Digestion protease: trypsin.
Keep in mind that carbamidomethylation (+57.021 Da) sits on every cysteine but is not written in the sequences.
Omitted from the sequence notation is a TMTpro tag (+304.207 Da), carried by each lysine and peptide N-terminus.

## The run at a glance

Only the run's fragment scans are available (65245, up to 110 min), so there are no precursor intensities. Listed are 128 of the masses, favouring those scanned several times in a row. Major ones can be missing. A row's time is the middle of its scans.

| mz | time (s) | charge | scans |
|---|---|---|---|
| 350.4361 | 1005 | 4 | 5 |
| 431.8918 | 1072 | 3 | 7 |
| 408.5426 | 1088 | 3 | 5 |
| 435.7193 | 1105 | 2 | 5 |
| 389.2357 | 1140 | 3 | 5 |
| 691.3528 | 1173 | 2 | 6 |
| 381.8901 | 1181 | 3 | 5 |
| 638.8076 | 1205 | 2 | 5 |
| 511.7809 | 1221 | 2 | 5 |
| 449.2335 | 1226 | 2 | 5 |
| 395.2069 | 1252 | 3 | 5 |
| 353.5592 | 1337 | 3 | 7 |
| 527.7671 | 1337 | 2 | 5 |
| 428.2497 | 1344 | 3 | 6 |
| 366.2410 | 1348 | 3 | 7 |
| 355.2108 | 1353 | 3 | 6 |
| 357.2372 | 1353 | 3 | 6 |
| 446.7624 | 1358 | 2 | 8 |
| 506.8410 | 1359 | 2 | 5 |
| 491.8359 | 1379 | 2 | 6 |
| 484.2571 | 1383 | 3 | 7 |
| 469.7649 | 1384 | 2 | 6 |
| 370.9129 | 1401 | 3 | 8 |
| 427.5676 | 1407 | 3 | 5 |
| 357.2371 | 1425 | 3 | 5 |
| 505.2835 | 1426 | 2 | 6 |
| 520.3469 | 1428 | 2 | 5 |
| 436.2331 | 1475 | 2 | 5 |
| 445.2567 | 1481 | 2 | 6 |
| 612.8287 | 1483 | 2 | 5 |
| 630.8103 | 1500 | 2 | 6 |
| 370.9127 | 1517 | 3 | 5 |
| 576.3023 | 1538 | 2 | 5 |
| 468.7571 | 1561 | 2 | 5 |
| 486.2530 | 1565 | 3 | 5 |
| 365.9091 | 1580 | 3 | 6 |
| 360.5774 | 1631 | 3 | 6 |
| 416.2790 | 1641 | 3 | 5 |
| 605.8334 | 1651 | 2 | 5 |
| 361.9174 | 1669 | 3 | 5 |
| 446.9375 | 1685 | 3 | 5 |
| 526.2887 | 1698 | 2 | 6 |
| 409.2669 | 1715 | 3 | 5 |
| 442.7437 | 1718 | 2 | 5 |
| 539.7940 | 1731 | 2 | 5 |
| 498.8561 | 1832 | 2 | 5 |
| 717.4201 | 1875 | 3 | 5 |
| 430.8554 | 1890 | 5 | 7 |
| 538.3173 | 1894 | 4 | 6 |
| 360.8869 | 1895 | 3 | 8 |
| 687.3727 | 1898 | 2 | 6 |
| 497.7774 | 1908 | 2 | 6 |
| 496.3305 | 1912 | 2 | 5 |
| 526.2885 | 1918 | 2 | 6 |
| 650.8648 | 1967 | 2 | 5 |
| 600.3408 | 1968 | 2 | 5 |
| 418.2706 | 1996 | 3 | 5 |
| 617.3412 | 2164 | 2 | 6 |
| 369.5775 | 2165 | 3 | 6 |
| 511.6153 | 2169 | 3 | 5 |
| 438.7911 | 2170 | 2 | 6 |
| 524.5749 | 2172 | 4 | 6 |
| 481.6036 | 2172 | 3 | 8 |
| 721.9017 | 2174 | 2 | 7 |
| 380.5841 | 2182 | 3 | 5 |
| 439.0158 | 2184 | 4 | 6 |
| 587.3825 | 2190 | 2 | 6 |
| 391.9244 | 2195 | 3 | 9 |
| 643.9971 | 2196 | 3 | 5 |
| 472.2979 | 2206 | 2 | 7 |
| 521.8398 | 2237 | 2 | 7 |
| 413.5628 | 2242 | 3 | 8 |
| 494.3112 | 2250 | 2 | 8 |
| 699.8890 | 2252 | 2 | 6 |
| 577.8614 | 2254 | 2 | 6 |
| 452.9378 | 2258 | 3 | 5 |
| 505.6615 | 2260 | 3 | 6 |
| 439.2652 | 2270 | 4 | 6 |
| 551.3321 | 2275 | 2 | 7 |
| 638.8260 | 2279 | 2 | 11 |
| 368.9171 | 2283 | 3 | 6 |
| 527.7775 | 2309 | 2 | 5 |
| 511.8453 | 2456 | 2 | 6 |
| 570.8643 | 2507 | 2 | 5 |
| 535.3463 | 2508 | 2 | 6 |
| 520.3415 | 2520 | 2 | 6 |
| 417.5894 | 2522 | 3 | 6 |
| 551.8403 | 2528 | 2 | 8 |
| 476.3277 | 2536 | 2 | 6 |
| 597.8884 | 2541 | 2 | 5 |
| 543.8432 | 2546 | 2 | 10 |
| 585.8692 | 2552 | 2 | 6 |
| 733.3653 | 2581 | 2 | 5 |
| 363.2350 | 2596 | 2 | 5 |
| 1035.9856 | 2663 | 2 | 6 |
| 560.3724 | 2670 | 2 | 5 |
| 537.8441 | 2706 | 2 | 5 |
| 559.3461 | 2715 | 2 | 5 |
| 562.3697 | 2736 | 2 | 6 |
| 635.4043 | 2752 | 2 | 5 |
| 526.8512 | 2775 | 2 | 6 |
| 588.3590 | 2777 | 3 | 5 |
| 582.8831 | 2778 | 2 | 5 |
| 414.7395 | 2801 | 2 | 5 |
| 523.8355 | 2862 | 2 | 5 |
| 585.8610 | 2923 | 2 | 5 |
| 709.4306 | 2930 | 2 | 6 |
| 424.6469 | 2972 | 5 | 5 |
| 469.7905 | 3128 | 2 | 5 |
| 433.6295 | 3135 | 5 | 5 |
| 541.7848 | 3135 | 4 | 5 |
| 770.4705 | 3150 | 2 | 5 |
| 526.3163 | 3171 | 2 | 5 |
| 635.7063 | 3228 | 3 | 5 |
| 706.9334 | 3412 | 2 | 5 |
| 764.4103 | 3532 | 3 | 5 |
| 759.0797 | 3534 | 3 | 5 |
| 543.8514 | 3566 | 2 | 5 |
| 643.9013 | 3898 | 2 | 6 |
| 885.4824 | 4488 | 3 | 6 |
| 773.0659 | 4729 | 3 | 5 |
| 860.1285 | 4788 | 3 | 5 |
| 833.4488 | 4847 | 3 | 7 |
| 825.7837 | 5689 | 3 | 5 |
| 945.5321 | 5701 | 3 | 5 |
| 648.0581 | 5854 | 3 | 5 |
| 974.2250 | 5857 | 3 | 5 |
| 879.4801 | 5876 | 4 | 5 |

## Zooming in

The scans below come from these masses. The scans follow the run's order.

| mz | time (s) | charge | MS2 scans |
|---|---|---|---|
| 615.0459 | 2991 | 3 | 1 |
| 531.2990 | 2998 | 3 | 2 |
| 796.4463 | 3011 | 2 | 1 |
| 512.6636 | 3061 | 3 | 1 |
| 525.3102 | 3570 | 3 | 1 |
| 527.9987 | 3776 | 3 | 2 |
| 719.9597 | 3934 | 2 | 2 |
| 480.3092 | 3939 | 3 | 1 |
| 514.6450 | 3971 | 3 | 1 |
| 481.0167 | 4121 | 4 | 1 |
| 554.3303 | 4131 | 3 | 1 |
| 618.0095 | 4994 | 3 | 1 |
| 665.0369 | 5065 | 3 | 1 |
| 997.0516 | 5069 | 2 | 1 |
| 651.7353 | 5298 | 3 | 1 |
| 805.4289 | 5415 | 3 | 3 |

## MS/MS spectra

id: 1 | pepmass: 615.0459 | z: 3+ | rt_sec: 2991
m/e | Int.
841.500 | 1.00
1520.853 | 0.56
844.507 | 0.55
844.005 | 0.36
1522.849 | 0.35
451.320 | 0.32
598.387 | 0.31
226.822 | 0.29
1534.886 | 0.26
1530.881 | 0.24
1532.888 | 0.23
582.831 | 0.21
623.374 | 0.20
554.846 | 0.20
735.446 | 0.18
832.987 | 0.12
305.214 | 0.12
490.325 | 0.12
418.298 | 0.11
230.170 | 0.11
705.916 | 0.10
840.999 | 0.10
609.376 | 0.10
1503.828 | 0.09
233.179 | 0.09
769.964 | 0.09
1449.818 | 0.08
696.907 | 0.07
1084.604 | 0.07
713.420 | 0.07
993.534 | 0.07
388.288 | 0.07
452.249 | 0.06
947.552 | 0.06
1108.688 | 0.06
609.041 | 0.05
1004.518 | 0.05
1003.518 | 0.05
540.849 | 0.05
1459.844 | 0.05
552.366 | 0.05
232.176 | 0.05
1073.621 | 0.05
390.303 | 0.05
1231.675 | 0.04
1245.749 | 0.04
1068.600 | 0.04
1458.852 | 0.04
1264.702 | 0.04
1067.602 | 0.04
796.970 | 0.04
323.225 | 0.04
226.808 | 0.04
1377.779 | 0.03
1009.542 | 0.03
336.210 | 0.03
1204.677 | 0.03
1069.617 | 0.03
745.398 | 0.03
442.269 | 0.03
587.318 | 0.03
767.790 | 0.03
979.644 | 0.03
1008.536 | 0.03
Fragment assignments: {"cleaved tag": 305.214, "a1": 390.303, "b1": 418.298, "y1": 451.320, "b3++": 490.325, "b4++": 554.846, "y2": 598.387, "precursor-H2O+++": 609.041, "precursor-NH3+++": 609.376, "b5++": 623.374, "b6++": 696.907, "y6++": 713.420, "y3": 735.446, "b3": 979.644, "y5": 993.534, "b4": 1108.688, "b5": 1245.749}
Potential peptides:
1. LKEEHFK (prob. 99%)

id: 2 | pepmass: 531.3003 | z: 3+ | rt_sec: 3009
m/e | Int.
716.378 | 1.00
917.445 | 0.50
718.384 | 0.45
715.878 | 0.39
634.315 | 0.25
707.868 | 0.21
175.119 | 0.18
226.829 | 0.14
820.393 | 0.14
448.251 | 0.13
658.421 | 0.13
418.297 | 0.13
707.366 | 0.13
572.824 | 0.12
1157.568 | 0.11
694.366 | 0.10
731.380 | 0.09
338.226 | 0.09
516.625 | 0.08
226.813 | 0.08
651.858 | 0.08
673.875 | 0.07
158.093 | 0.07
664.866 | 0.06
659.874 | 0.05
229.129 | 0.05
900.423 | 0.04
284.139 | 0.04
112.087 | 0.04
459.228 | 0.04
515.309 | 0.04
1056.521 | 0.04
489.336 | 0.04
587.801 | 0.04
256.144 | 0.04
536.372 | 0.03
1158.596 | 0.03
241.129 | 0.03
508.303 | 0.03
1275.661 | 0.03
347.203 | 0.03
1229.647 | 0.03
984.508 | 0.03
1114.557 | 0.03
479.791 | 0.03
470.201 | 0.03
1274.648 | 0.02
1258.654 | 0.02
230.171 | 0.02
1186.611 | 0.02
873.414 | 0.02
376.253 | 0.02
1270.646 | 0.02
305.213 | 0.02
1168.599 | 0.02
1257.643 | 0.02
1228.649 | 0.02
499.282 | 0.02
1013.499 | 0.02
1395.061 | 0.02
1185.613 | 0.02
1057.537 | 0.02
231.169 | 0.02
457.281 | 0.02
Fragment assignments: {"imm R-NH3": 112.087, "y1-NH3": 158.093, "y1": 175.119, "y2-NH3": 229.129, "cleaved tag": 305.213, "b3++": 338.226, "y3": 347.203, "b1": 418.297, "y4": 448.251, "y8++": 459.228, "int(PWGE)": 470.201, "b5++": 479.791, "b6++": 508.303, "b7++": 572.824, "y10++": 587.801, "y6": 634.315, "b3-NH3": 658.421, "b9-H2O++": 664.866, "b9++": 673.875, "y7": 820.393, "y8-NH3": 900.423, "y8": 917.445, "y9-NH3": 1056.521, "y10-NH3": 1157.568}
Potential peptides:
1. LTRPWGETTAR (prob. 99%)

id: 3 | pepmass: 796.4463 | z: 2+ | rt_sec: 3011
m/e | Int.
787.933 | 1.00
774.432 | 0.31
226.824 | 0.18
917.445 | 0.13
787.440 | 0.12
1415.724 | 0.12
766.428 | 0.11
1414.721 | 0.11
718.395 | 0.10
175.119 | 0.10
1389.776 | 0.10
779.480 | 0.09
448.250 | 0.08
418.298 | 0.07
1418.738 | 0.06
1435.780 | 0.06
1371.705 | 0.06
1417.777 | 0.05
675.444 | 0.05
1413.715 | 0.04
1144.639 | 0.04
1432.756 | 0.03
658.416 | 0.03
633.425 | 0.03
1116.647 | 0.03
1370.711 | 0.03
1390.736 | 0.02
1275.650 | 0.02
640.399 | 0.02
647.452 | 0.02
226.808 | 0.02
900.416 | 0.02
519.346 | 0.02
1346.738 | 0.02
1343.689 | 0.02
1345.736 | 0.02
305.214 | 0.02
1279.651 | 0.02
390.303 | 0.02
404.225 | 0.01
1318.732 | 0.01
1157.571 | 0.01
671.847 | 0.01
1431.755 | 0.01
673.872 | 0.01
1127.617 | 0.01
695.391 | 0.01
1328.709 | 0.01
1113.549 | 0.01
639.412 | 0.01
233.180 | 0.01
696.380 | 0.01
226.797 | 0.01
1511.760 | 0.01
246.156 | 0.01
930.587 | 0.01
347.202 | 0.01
The same neutral mass as scan 2, in a different charge state and at about the same time. The peaks in common include that scan's b1, b9++, y1, y3, y4 and y8.
Fragment assignments: {"y1": 175.119, "y2": 246.156, "cleaved tag": 305.214, "y3": 347.202, "a1": 390.303, "b1": 418.298, "y4": 448.250, "b2": 519.346, "a3": 647.452, "b3-NH3": 658.416, "b9++": 673.872, "b3": 675.444, "precursor-H2O++": 787.440, "precursor-NH3++": 787.933, "y8-NH3": 900.416, "y8": 917.445, "a7": 1116.647, "b7-NH3": 1127.617, "b7": 1144.639, "y10-NH3": 1157.571, "b9": 1346.738, "a10": 1389.776, "b10": 1417.777}
Potential peptides:
1. LTRPWGETTAR (prob. 99%)

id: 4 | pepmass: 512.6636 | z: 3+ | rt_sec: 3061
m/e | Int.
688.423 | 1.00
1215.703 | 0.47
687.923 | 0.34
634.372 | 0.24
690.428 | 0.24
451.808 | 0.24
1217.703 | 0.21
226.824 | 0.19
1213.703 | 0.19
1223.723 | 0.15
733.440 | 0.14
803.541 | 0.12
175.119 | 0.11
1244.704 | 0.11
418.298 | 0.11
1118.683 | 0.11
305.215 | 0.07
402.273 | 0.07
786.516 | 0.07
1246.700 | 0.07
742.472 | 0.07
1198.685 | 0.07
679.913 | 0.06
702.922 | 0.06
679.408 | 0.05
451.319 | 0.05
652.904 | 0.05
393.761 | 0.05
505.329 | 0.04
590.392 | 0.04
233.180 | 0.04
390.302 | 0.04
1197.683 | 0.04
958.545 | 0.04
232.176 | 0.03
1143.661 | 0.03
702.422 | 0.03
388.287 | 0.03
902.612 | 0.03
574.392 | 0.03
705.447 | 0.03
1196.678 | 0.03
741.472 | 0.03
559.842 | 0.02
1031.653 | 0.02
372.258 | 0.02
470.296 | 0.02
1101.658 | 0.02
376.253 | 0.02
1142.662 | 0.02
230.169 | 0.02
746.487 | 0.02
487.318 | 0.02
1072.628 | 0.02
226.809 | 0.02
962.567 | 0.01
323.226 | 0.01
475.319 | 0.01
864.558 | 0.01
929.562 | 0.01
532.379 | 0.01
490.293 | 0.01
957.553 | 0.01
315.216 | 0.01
Fragment assignments: {"y1": 175.119, "cleaved tag": 305.215, "a1": 390.302, "y4-NH3++": 393.761, "y4++": 402.273, "b1": 418.298, "y5++": 451.808, "b2-H2O": 487.318, "b2": 505.329, "y7++": 559.842, "y2-NH3": 590.392, "b3": 634.372, "a4": 705.447, "b4": 733.440, "y4-NH3": 786.516, "y4": 803.541, "y5": 902.612, "b6": 929.562, "y6": 1031.653, "y7-NH3": 1101.658, "y7": 1118.683}
Potential peptides:
1. ISEVPVKR (prob. 99%)

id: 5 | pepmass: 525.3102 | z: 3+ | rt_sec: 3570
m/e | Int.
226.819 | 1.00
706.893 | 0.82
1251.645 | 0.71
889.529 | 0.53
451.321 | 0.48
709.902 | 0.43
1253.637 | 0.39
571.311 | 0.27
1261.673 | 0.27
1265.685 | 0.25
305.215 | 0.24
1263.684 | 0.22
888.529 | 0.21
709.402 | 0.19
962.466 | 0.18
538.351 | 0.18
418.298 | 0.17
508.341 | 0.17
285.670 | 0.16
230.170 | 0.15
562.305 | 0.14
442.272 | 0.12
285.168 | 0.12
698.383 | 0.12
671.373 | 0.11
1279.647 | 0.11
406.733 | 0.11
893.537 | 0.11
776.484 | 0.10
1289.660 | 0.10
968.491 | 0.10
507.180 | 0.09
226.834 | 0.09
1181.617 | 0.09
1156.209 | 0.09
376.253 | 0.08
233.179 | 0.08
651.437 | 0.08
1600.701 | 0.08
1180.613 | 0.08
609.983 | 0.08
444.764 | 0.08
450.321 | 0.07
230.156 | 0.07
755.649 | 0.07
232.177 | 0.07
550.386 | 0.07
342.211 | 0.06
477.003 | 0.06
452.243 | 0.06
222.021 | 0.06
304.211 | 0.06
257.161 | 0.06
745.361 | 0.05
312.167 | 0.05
Fragment assignments: no assignments
Potential peptides: none found

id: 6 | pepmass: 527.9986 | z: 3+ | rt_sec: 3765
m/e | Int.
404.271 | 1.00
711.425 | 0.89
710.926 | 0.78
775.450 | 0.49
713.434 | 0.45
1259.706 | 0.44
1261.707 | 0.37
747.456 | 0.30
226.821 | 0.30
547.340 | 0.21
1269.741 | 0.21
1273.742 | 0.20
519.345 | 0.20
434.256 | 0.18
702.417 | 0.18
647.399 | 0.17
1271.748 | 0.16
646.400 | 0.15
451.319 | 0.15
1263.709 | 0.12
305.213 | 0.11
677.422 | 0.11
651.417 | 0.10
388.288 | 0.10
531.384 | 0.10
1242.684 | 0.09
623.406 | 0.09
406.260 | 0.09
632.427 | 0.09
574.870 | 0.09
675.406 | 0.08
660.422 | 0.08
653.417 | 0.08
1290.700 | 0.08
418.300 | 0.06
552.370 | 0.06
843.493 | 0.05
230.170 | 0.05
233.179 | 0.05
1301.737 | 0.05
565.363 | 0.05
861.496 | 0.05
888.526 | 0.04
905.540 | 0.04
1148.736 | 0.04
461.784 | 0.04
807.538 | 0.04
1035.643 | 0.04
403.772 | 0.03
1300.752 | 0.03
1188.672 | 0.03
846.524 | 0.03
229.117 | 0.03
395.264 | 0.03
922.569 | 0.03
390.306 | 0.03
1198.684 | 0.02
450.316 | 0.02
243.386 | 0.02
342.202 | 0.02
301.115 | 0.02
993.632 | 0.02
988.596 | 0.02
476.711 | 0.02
Fragment assignments: {"cleaved tag": 305.213, "int(ILD)": 342.202, "y4-H2O++": 395.264, "y4++": 404.271, "a1": 406.260, "b1": 434.256, "y5++": 461.784, "a2": 519.345, "b2": 547.340, "y7++": 574.870, "a3": 632.427, "b3": 660.422, "y3-NH3": 677.422, "a4": 747.456, "b4": 775.450, "y4": 807.538, "b5": 888.526, "y5-NH3": 905.540, "y5": 922.569, "y6": 1035.643, "y7": 1148.736}
Potential peptides:
1. EILDLSKR (prob. 60%)
2. EIIDLSKR (prob. 35%)
Mass alone cannot separate the I and L versions.

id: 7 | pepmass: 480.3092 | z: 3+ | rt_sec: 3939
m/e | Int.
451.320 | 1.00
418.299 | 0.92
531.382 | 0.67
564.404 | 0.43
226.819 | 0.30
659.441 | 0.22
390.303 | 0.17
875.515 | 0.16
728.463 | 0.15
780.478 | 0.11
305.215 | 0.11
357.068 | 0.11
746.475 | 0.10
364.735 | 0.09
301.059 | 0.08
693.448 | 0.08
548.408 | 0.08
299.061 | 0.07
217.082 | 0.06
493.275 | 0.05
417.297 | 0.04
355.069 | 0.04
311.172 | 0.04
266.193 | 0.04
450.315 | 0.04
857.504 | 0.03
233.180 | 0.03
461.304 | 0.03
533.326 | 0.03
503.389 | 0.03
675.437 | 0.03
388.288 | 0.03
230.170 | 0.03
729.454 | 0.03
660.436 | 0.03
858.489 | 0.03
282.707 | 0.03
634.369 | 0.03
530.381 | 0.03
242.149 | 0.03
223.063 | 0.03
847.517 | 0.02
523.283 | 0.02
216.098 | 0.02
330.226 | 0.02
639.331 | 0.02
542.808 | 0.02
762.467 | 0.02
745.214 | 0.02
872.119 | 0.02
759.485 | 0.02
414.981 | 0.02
Fragment assignments: {"int(QS)": 216.098, "int(SE)": 217.082, "int(LQ)": 242.149, "y2++": 282.707, "cleaved tag": 305.215, "a1": 390.303, "b1": 418.299, "y1": 451.320, "a2": 503.389, "b2": 531.382, "y2": 564.404, "b3": 659.441, "y3-H2O": 675.437, "y3": 693.448, "b4-H2O": 728.463, "b4-NH3": 729.454, "b4": 746.475, "y4-H2O": 762.467, "y4": 780.478, "a5": 847.517, "b5-H2O": 857.504, "b5-NH3": 858.489, "b5": 875.515}
Potential peptides:
1. ILQSEIK (prob. 99%)

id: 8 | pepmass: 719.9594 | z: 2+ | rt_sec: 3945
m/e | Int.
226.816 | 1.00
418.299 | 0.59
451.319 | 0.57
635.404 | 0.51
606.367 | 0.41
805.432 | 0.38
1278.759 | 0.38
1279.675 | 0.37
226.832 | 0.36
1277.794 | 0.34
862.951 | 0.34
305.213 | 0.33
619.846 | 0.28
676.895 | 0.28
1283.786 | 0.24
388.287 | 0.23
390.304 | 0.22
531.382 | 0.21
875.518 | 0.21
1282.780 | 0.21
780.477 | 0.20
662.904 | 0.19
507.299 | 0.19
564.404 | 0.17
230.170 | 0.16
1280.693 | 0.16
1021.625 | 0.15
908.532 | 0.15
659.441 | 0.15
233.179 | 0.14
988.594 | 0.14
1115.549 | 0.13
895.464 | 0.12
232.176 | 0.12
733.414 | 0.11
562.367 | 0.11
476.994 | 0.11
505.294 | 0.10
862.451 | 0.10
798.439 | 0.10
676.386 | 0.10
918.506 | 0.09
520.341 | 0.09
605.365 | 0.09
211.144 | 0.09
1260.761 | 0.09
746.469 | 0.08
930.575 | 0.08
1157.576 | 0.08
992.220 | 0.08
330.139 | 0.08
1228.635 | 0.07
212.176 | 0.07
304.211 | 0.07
The same neutral mass as scan 7, at another charge and at about the same time. Recurring here: scan 7's b1, b2, b3, b4, b5, y1, y2 and y4.
Fragment assignments: {"cleaved tag": 305.213, "a1": 390.304, "b1": 418.299, "y1": 451.319, "b2": 531.382, "y2": 564.404, "b3": 659.441, "b4": 746.469, "y4": 780.477, "b5": 875.518, "y5": 908.532, "b6": 988.594, "y6": 1021.625}
Potential peptides:
1. ILQSEIK (prob. 99%)

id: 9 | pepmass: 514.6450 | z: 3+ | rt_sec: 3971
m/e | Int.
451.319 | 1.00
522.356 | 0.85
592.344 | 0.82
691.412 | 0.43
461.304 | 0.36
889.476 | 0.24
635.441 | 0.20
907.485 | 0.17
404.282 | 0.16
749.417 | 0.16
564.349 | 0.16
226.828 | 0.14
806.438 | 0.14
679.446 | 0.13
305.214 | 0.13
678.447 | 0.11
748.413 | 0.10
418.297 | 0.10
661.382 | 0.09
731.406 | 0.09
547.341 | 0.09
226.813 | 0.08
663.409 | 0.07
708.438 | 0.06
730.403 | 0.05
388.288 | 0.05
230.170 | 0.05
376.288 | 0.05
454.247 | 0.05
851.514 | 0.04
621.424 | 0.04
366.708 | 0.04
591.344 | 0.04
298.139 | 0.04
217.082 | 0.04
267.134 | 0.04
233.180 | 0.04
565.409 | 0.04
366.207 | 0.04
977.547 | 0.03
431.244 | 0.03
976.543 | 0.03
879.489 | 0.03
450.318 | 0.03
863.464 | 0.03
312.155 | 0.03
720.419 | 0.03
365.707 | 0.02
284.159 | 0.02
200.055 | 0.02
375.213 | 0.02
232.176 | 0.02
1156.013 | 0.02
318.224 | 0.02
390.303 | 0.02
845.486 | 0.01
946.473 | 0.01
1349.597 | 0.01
Fragment assignments: {"cleaved tag": 305.214, "y3++": 318.224, "y1": 451.319, "y2": 522.356, "y3": 635.441, "a6": 879.489, "b6-H2O": 889.476, "b6": 907.485}
Potential peptides:
1. GSTLPM[+15.9949]LAK (prob. 65%)
2. LENSSAALK at M+1 (prob. 10%)
Another sequence also explains some of the peaks.

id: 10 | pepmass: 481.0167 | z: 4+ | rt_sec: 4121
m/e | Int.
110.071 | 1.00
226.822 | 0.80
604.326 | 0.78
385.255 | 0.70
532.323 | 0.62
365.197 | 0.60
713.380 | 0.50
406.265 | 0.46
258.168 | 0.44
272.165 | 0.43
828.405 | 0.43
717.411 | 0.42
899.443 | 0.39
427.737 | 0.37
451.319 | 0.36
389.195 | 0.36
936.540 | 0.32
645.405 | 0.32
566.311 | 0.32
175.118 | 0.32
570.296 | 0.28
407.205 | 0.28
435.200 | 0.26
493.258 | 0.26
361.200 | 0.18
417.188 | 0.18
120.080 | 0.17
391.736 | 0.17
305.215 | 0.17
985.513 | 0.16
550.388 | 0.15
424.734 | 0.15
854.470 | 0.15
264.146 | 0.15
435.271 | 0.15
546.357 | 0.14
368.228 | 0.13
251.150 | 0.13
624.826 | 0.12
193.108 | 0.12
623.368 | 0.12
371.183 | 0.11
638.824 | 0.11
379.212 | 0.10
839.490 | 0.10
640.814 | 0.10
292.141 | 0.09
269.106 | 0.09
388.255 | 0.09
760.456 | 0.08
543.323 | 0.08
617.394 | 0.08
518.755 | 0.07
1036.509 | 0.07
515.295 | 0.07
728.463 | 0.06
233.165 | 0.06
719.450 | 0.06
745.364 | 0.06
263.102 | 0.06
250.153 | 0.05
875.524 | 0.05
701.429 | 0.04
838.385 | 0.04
Fragment assignments: {"imm H": 110.071, "imm F": 120.080, "y1": 175.118, "int(IH)": 251.150, "int(HM)": 269.106, "int(PGH)": 292.141, "cleaved tag": 305.215, "y3-NH3": 368.228, "y3": 385.255, "y6++": 391.736, "b5++": 427.737, "b6++": 493.258, "y4-NH3": 515.295, "y4": 532.323, "b8++": 570.296, "b3": 604.326, "b9++": 638.824, "y5": 645.405, "b4": 717.411, "y7": 839.490, "b5": 854.470, "y8": 936.540, "b6": 985.513}
Potential peptides:
1. PSDIHMPGHIFPIR (prob. 99%)

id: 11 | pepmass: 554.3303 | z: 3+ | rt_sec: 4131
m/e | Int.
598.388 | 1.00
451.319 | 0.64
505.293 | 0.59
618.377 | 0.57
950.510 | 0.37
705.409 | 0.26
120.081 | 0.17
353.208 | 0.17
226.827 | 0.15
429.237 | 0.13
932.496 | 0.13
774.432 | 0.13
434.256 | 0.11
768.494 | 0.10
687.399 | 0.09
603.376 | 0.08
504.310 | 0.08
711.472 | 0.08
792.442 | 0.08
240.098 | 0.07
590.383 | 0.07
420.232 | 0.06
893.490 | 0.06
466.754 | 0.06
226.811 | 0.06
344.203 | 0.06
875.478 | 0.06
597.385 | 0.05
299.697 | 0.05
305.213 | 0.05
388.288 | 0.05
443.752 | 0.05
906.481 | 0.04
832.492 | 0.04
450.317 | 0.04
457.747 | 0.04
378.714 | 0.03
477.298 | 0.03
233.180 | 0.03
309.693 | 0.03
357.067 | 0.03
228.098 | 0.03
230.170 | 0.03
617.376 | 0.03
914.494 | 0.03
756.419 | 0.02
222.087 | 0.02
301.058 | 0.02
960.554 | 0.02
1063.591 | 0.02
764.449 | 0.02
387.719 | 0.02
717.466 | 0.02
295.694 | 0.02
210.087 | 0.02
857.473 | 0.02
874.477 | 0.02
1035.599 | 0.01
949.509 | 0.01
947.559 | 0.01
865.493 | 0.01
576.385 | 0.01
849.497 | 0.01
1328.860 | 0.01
Fragment assignments: {"imm F": 120.081, "y2++": 299.697, "cleaved tag": 305.213, "b1": 434.256, "y1": 451.319, "a2": 477.298, "b2": 505.293, "a3": 590.383, "y2": 598.388, "b3": 618.377, "b4-H2O": 687.399, "b4": 705.409, "y3": 711.472, "a5": 764.449, "y4": 768.494, "b5-H2O": 774.432, "b5": 792.442, "a6": 865.493, "b6-H2O": 875.478, "b6": 893.490, "b7-H2O": 932.496, "b7": 950.510, "a8": 1035.599, "b8": 1063.591}
Potential peptides:
1. EAISSTGIFK (prob. 99%)

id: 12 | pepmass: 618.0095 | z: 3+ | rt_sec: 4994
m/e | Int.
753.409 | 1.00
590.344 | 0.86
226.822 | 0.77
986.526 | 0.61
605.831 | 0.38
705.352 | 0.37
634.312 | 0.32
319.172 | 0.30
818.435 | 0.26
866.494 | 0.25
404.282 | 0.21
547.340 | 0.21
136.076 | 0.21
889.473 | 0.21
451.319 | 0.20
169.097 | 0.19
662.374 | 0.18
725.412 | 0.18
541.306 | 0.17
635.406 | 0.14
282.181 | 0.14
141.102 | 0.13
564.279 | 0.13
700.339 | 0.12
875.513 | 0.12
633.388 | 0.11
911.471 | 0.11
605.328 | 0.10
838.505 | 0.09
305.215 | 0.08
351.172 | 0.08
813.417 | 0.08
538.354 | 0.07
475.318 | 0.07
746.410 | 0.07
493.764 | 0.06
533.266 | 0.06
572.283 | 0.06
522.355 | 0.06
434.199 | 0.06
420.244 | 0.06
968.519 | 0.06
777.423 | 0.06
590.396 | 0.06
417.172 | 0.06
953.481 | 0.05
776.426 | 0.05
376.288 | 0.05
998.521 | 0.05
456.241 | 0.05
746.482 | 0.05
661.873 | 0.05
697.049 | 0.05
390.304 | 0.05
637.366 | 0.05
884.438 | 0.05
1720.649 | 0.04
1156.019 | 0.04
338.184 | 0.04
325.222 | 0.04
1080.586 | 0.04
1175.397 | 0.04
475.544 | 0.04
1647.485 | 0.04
Fragment assignments: {"imm Y": 136.076, "int(PA-CO)": 141.102, "int(PA)": 169.097, "int(IPA)": 282.181, "cleaved tag": 305.215, "y3": 319.172, "a1": 376.288, "b1": 404.282, "y4-NH3": 417.172, "y4": 434.199, "b2": 475.318, "y10++": 493.764, "y5": 533.266, "y11-H2O++": 541.306, "b3": 590.344, "y6": 634.312, "y7": 705.352, "a4": 725.412, "b4": 753.409, "y8": 818.435, "b5": 866.494, "y9": 889.473, "y10-H2O": 968.519, "y10": 986.526}
Potential peptides:
1. VADYIPALATVDGSR (prob. 99%)

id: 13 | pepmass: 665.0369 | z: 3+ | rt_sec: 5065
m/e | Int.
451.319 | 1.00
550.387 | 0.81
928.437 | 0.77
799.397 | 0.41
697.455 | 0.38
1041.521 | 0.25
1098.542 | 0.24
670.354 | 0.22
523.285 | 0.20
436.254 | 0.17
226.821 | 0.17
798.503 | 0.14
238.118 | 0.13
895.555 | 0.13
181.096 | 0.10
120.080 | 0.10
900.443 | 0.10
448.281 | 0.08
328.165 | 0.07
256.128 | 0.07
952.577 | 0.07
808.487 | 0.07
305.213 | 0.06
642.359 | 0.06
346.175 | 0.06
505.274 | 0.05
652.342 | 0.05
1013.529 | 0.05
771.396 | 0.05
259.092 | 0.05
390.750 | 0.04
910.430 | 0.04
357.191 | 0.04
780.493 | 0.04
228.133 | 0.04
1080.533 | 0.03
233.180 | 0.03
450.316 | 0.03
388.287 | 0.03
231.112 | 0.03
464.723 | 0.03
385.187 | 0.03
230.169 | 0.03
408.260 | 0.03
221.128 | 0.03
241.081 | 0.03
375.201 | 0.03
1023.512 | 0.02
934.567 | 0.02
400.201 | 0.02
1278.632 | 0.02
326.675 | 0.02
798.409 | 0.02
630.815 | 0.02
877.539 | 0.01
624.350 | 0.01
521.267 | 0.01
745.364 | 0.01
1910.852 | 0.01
Fragment assignments: {"imm F": 120.080, "int(GPT-H2O)": 238.118, "int(EE-H2O)": 241.081, "int(GPT)": 256.128, "int(EE)": 259.092, "cleaved tag": 305.213, "int(PTF-H2O)": 328.165, "int(PTF)": 346.175, "y4-H2O++": 390.750, "a1": 408.260, "b1": 436.254, "y5++": 448.281, "y1": 451.319, "b2-H2O": 505.274, "b2": 523.285, "y2": 550.387, "a3": 642.359, "b3-H2O": 652.342, "b3": 670.354, "y3": 697.455, "a4": 771.396, "y4-H2O": 780.493, "y4": 798.503, "b4": 799.397, "y5-H2O": 877.539, "y5": 895.555, "a5": 900.443, "b5-H2O": 910.430, "b5": 928.437, "y6-H2O": 934.567, "y6": 952.577, "a6": 1013.529, "b6-H2O": 1023.512, "b6": 1041.521, "b7-H2O": 1080.533, "b7": 1098.542, "b9-H2O": 1278.632}
Potential peptides:
1. MSFEELGPTFVK (prob. 99%)

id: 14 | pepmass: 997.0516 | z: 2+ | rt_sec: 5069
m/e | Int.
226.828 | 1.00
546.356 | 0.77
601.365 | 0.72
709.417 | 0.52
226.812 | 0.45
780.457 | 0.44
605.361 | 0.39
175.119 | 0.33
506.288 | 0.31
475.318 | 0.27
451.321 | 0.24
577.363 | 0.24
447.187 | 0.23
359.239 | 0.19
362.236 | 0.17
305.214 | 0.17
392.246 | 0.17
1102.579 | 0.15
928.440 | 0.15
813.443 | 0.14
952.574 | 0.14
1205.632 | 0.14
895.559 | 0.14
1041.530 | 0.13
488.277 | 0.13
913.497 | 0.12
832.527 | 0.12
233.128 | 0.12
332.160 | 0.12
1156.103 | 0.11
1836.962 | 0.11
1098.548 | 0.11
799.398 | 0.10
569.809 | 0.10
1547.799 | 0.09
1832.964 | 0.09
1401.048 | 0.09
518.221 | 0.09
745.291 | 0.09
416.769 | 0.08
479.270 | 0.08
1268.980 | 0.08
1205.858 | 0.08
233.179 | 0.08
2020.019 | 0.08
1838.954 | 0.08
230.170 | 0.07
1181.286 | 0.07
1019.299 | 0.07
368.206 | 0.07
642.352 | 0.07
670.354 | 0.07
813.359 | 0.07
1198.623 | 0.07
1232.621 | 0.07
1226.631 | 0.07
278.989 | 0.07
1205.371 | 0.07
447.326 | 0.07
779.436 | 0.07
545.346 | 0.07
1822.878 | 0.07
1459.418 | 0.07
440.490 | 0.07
The same neutral mass as scan 13, at another charge and at about the same time. The peaks in common include scan 13's b3, b4, b5, b6, b7, y1, y5 and y6.
Fragment assignments: {"cleaved tag": 305.214, "y1": 451.321, "a3": 642.352, "b3": 670.354, "y11++": 779.436, "b4": 799.398, "y5": 895.559, "b5": 928.440, "y6": 952.574, "b6": 1041.530, "b7": 1098.548}
Potential peptides:
1. MSFEELGPTFVK (prob. 90%)

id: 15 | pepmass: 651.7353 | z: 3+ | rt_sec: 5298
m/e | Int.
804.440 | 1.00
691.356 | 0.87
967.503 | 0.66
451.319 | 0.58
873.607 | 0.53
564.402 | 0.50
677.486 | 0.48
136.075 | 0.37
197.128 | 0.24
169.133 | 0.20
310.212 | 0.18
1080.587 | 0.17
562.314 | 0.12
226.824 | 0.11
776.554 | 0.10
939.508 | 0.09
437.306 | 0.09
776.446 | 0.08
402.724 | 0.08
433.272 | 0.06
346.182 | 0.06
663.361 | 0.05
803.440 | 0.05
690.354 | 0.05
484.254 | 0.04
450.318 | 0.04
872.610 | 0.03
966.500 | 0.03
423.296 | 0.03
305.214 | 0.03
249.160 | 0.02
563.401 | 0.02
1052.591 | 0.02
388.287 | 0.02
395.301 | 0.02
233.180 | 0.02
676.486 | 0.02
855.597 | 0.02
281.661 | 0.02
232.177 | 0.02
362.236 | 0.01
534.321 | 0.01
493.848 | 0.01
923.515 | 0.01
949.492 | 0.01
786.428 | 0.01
Fragment assignments: {"imm Y": 136.075, "int(PV-CO)": 169.133, "int(PV)": 197.128, "cleaved tag": 305.214, "int(IPV)": 310.212, "b1": 362.236, "int(IPVL)": 423.296, "b2": 433.272, "y5++": 437.306, "y1": 451.319, "y6++": 493.848, "a3": 534.321, "b3": 562.314, "y2": 564.402, "a4": 663.361, "y3": 677.486, "b4": 691.356, "a5": 776.446, "y4": 776.554, "b5-H2O": 786.428, "b5": 804.440, "y5": 873.607, "a6": 939.508, "b6-H2O": 949.492, "b6": 967.503, "a7": 1052.591, "b7": 1080.587}
Potential peptides:
1. GAEQ[+0.9840]IYIPVLIK (prob. 99%)

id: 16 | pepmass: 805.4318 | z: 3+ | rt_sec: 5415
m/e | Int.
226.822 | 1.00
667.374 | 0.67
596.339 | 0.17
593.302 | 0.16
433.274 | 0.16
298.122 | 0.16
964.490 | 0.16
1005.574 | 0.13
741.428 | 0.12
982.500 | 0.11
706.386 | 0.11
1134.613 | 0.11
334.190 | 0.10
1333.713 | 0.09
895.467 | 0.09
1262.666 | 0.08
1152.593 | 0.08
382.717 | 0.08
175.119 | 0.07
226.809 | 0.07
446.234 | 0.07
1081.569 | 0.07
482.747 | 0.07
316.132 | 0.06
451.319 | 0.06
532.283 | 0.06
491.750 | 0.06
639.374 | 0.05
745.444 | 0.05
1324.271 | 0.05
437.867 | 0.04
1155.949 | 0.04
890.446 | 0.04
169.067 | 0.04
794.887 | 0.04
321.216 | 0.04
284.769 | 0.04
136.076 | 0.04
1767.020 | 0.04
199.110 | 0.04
Fragment assignments: {"imm Y": 136.076, "y1": 175.119, "int(PMS-H2O)": 298.122, "int(PMS)": 316.132, "b1": 433.274, "y4": 446.234, "y5": 593.302, "b2": 596.339, "a3": 639.374, "b3": 667.374, "y6": 706.386, "b5": 895.467, "b6-H2O": 964.490, "b6": 982.500, "y9": 1005.574, "b7": 1081.569, "y10": 1134.613, "b8": 1152.593, "y11": 1262.666, "y12": 1333.713}
Potential peptides:
1. QYAPMSVAQQ[+0.9840]SLVLFAAER (prob. 90%)

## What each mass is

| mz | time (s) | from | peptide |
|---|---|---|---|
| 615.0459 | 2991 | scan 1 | LKEEHFK |
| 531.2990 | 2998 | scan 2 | LTRPWGETTAR |
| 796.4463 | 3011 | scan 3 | LTRPWGETTAR |
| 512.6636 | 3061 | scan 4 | ISEVPVKR |
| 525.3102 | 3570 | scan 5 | no label |
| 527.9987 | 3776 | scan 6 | EILDLSKR (I or L uncertain) |
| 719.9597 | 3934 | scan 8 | ILQSEIK |
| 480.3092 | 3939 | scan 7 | ILQSEIK |
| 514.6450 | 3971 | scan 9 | GSTLPM[+15.9949]LAK (uncertain) |
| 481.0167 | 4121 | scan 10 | PSDIHMPGHIFPIR |
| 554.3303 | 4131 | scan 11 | EAISSTGIFK |
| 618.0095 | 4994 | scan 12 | VADYIPALATVDGSR |
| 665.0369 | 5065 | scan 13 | MSFEELGPTFVK |
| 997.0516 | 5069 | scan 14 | MSFEELGPTFVK |
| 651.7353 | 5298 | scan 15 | GAEQ[+0.9840]IYIPVLIK |
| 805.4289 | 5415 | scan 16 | QYAPMSVAQQ[+0.9840]SLVLFAAER |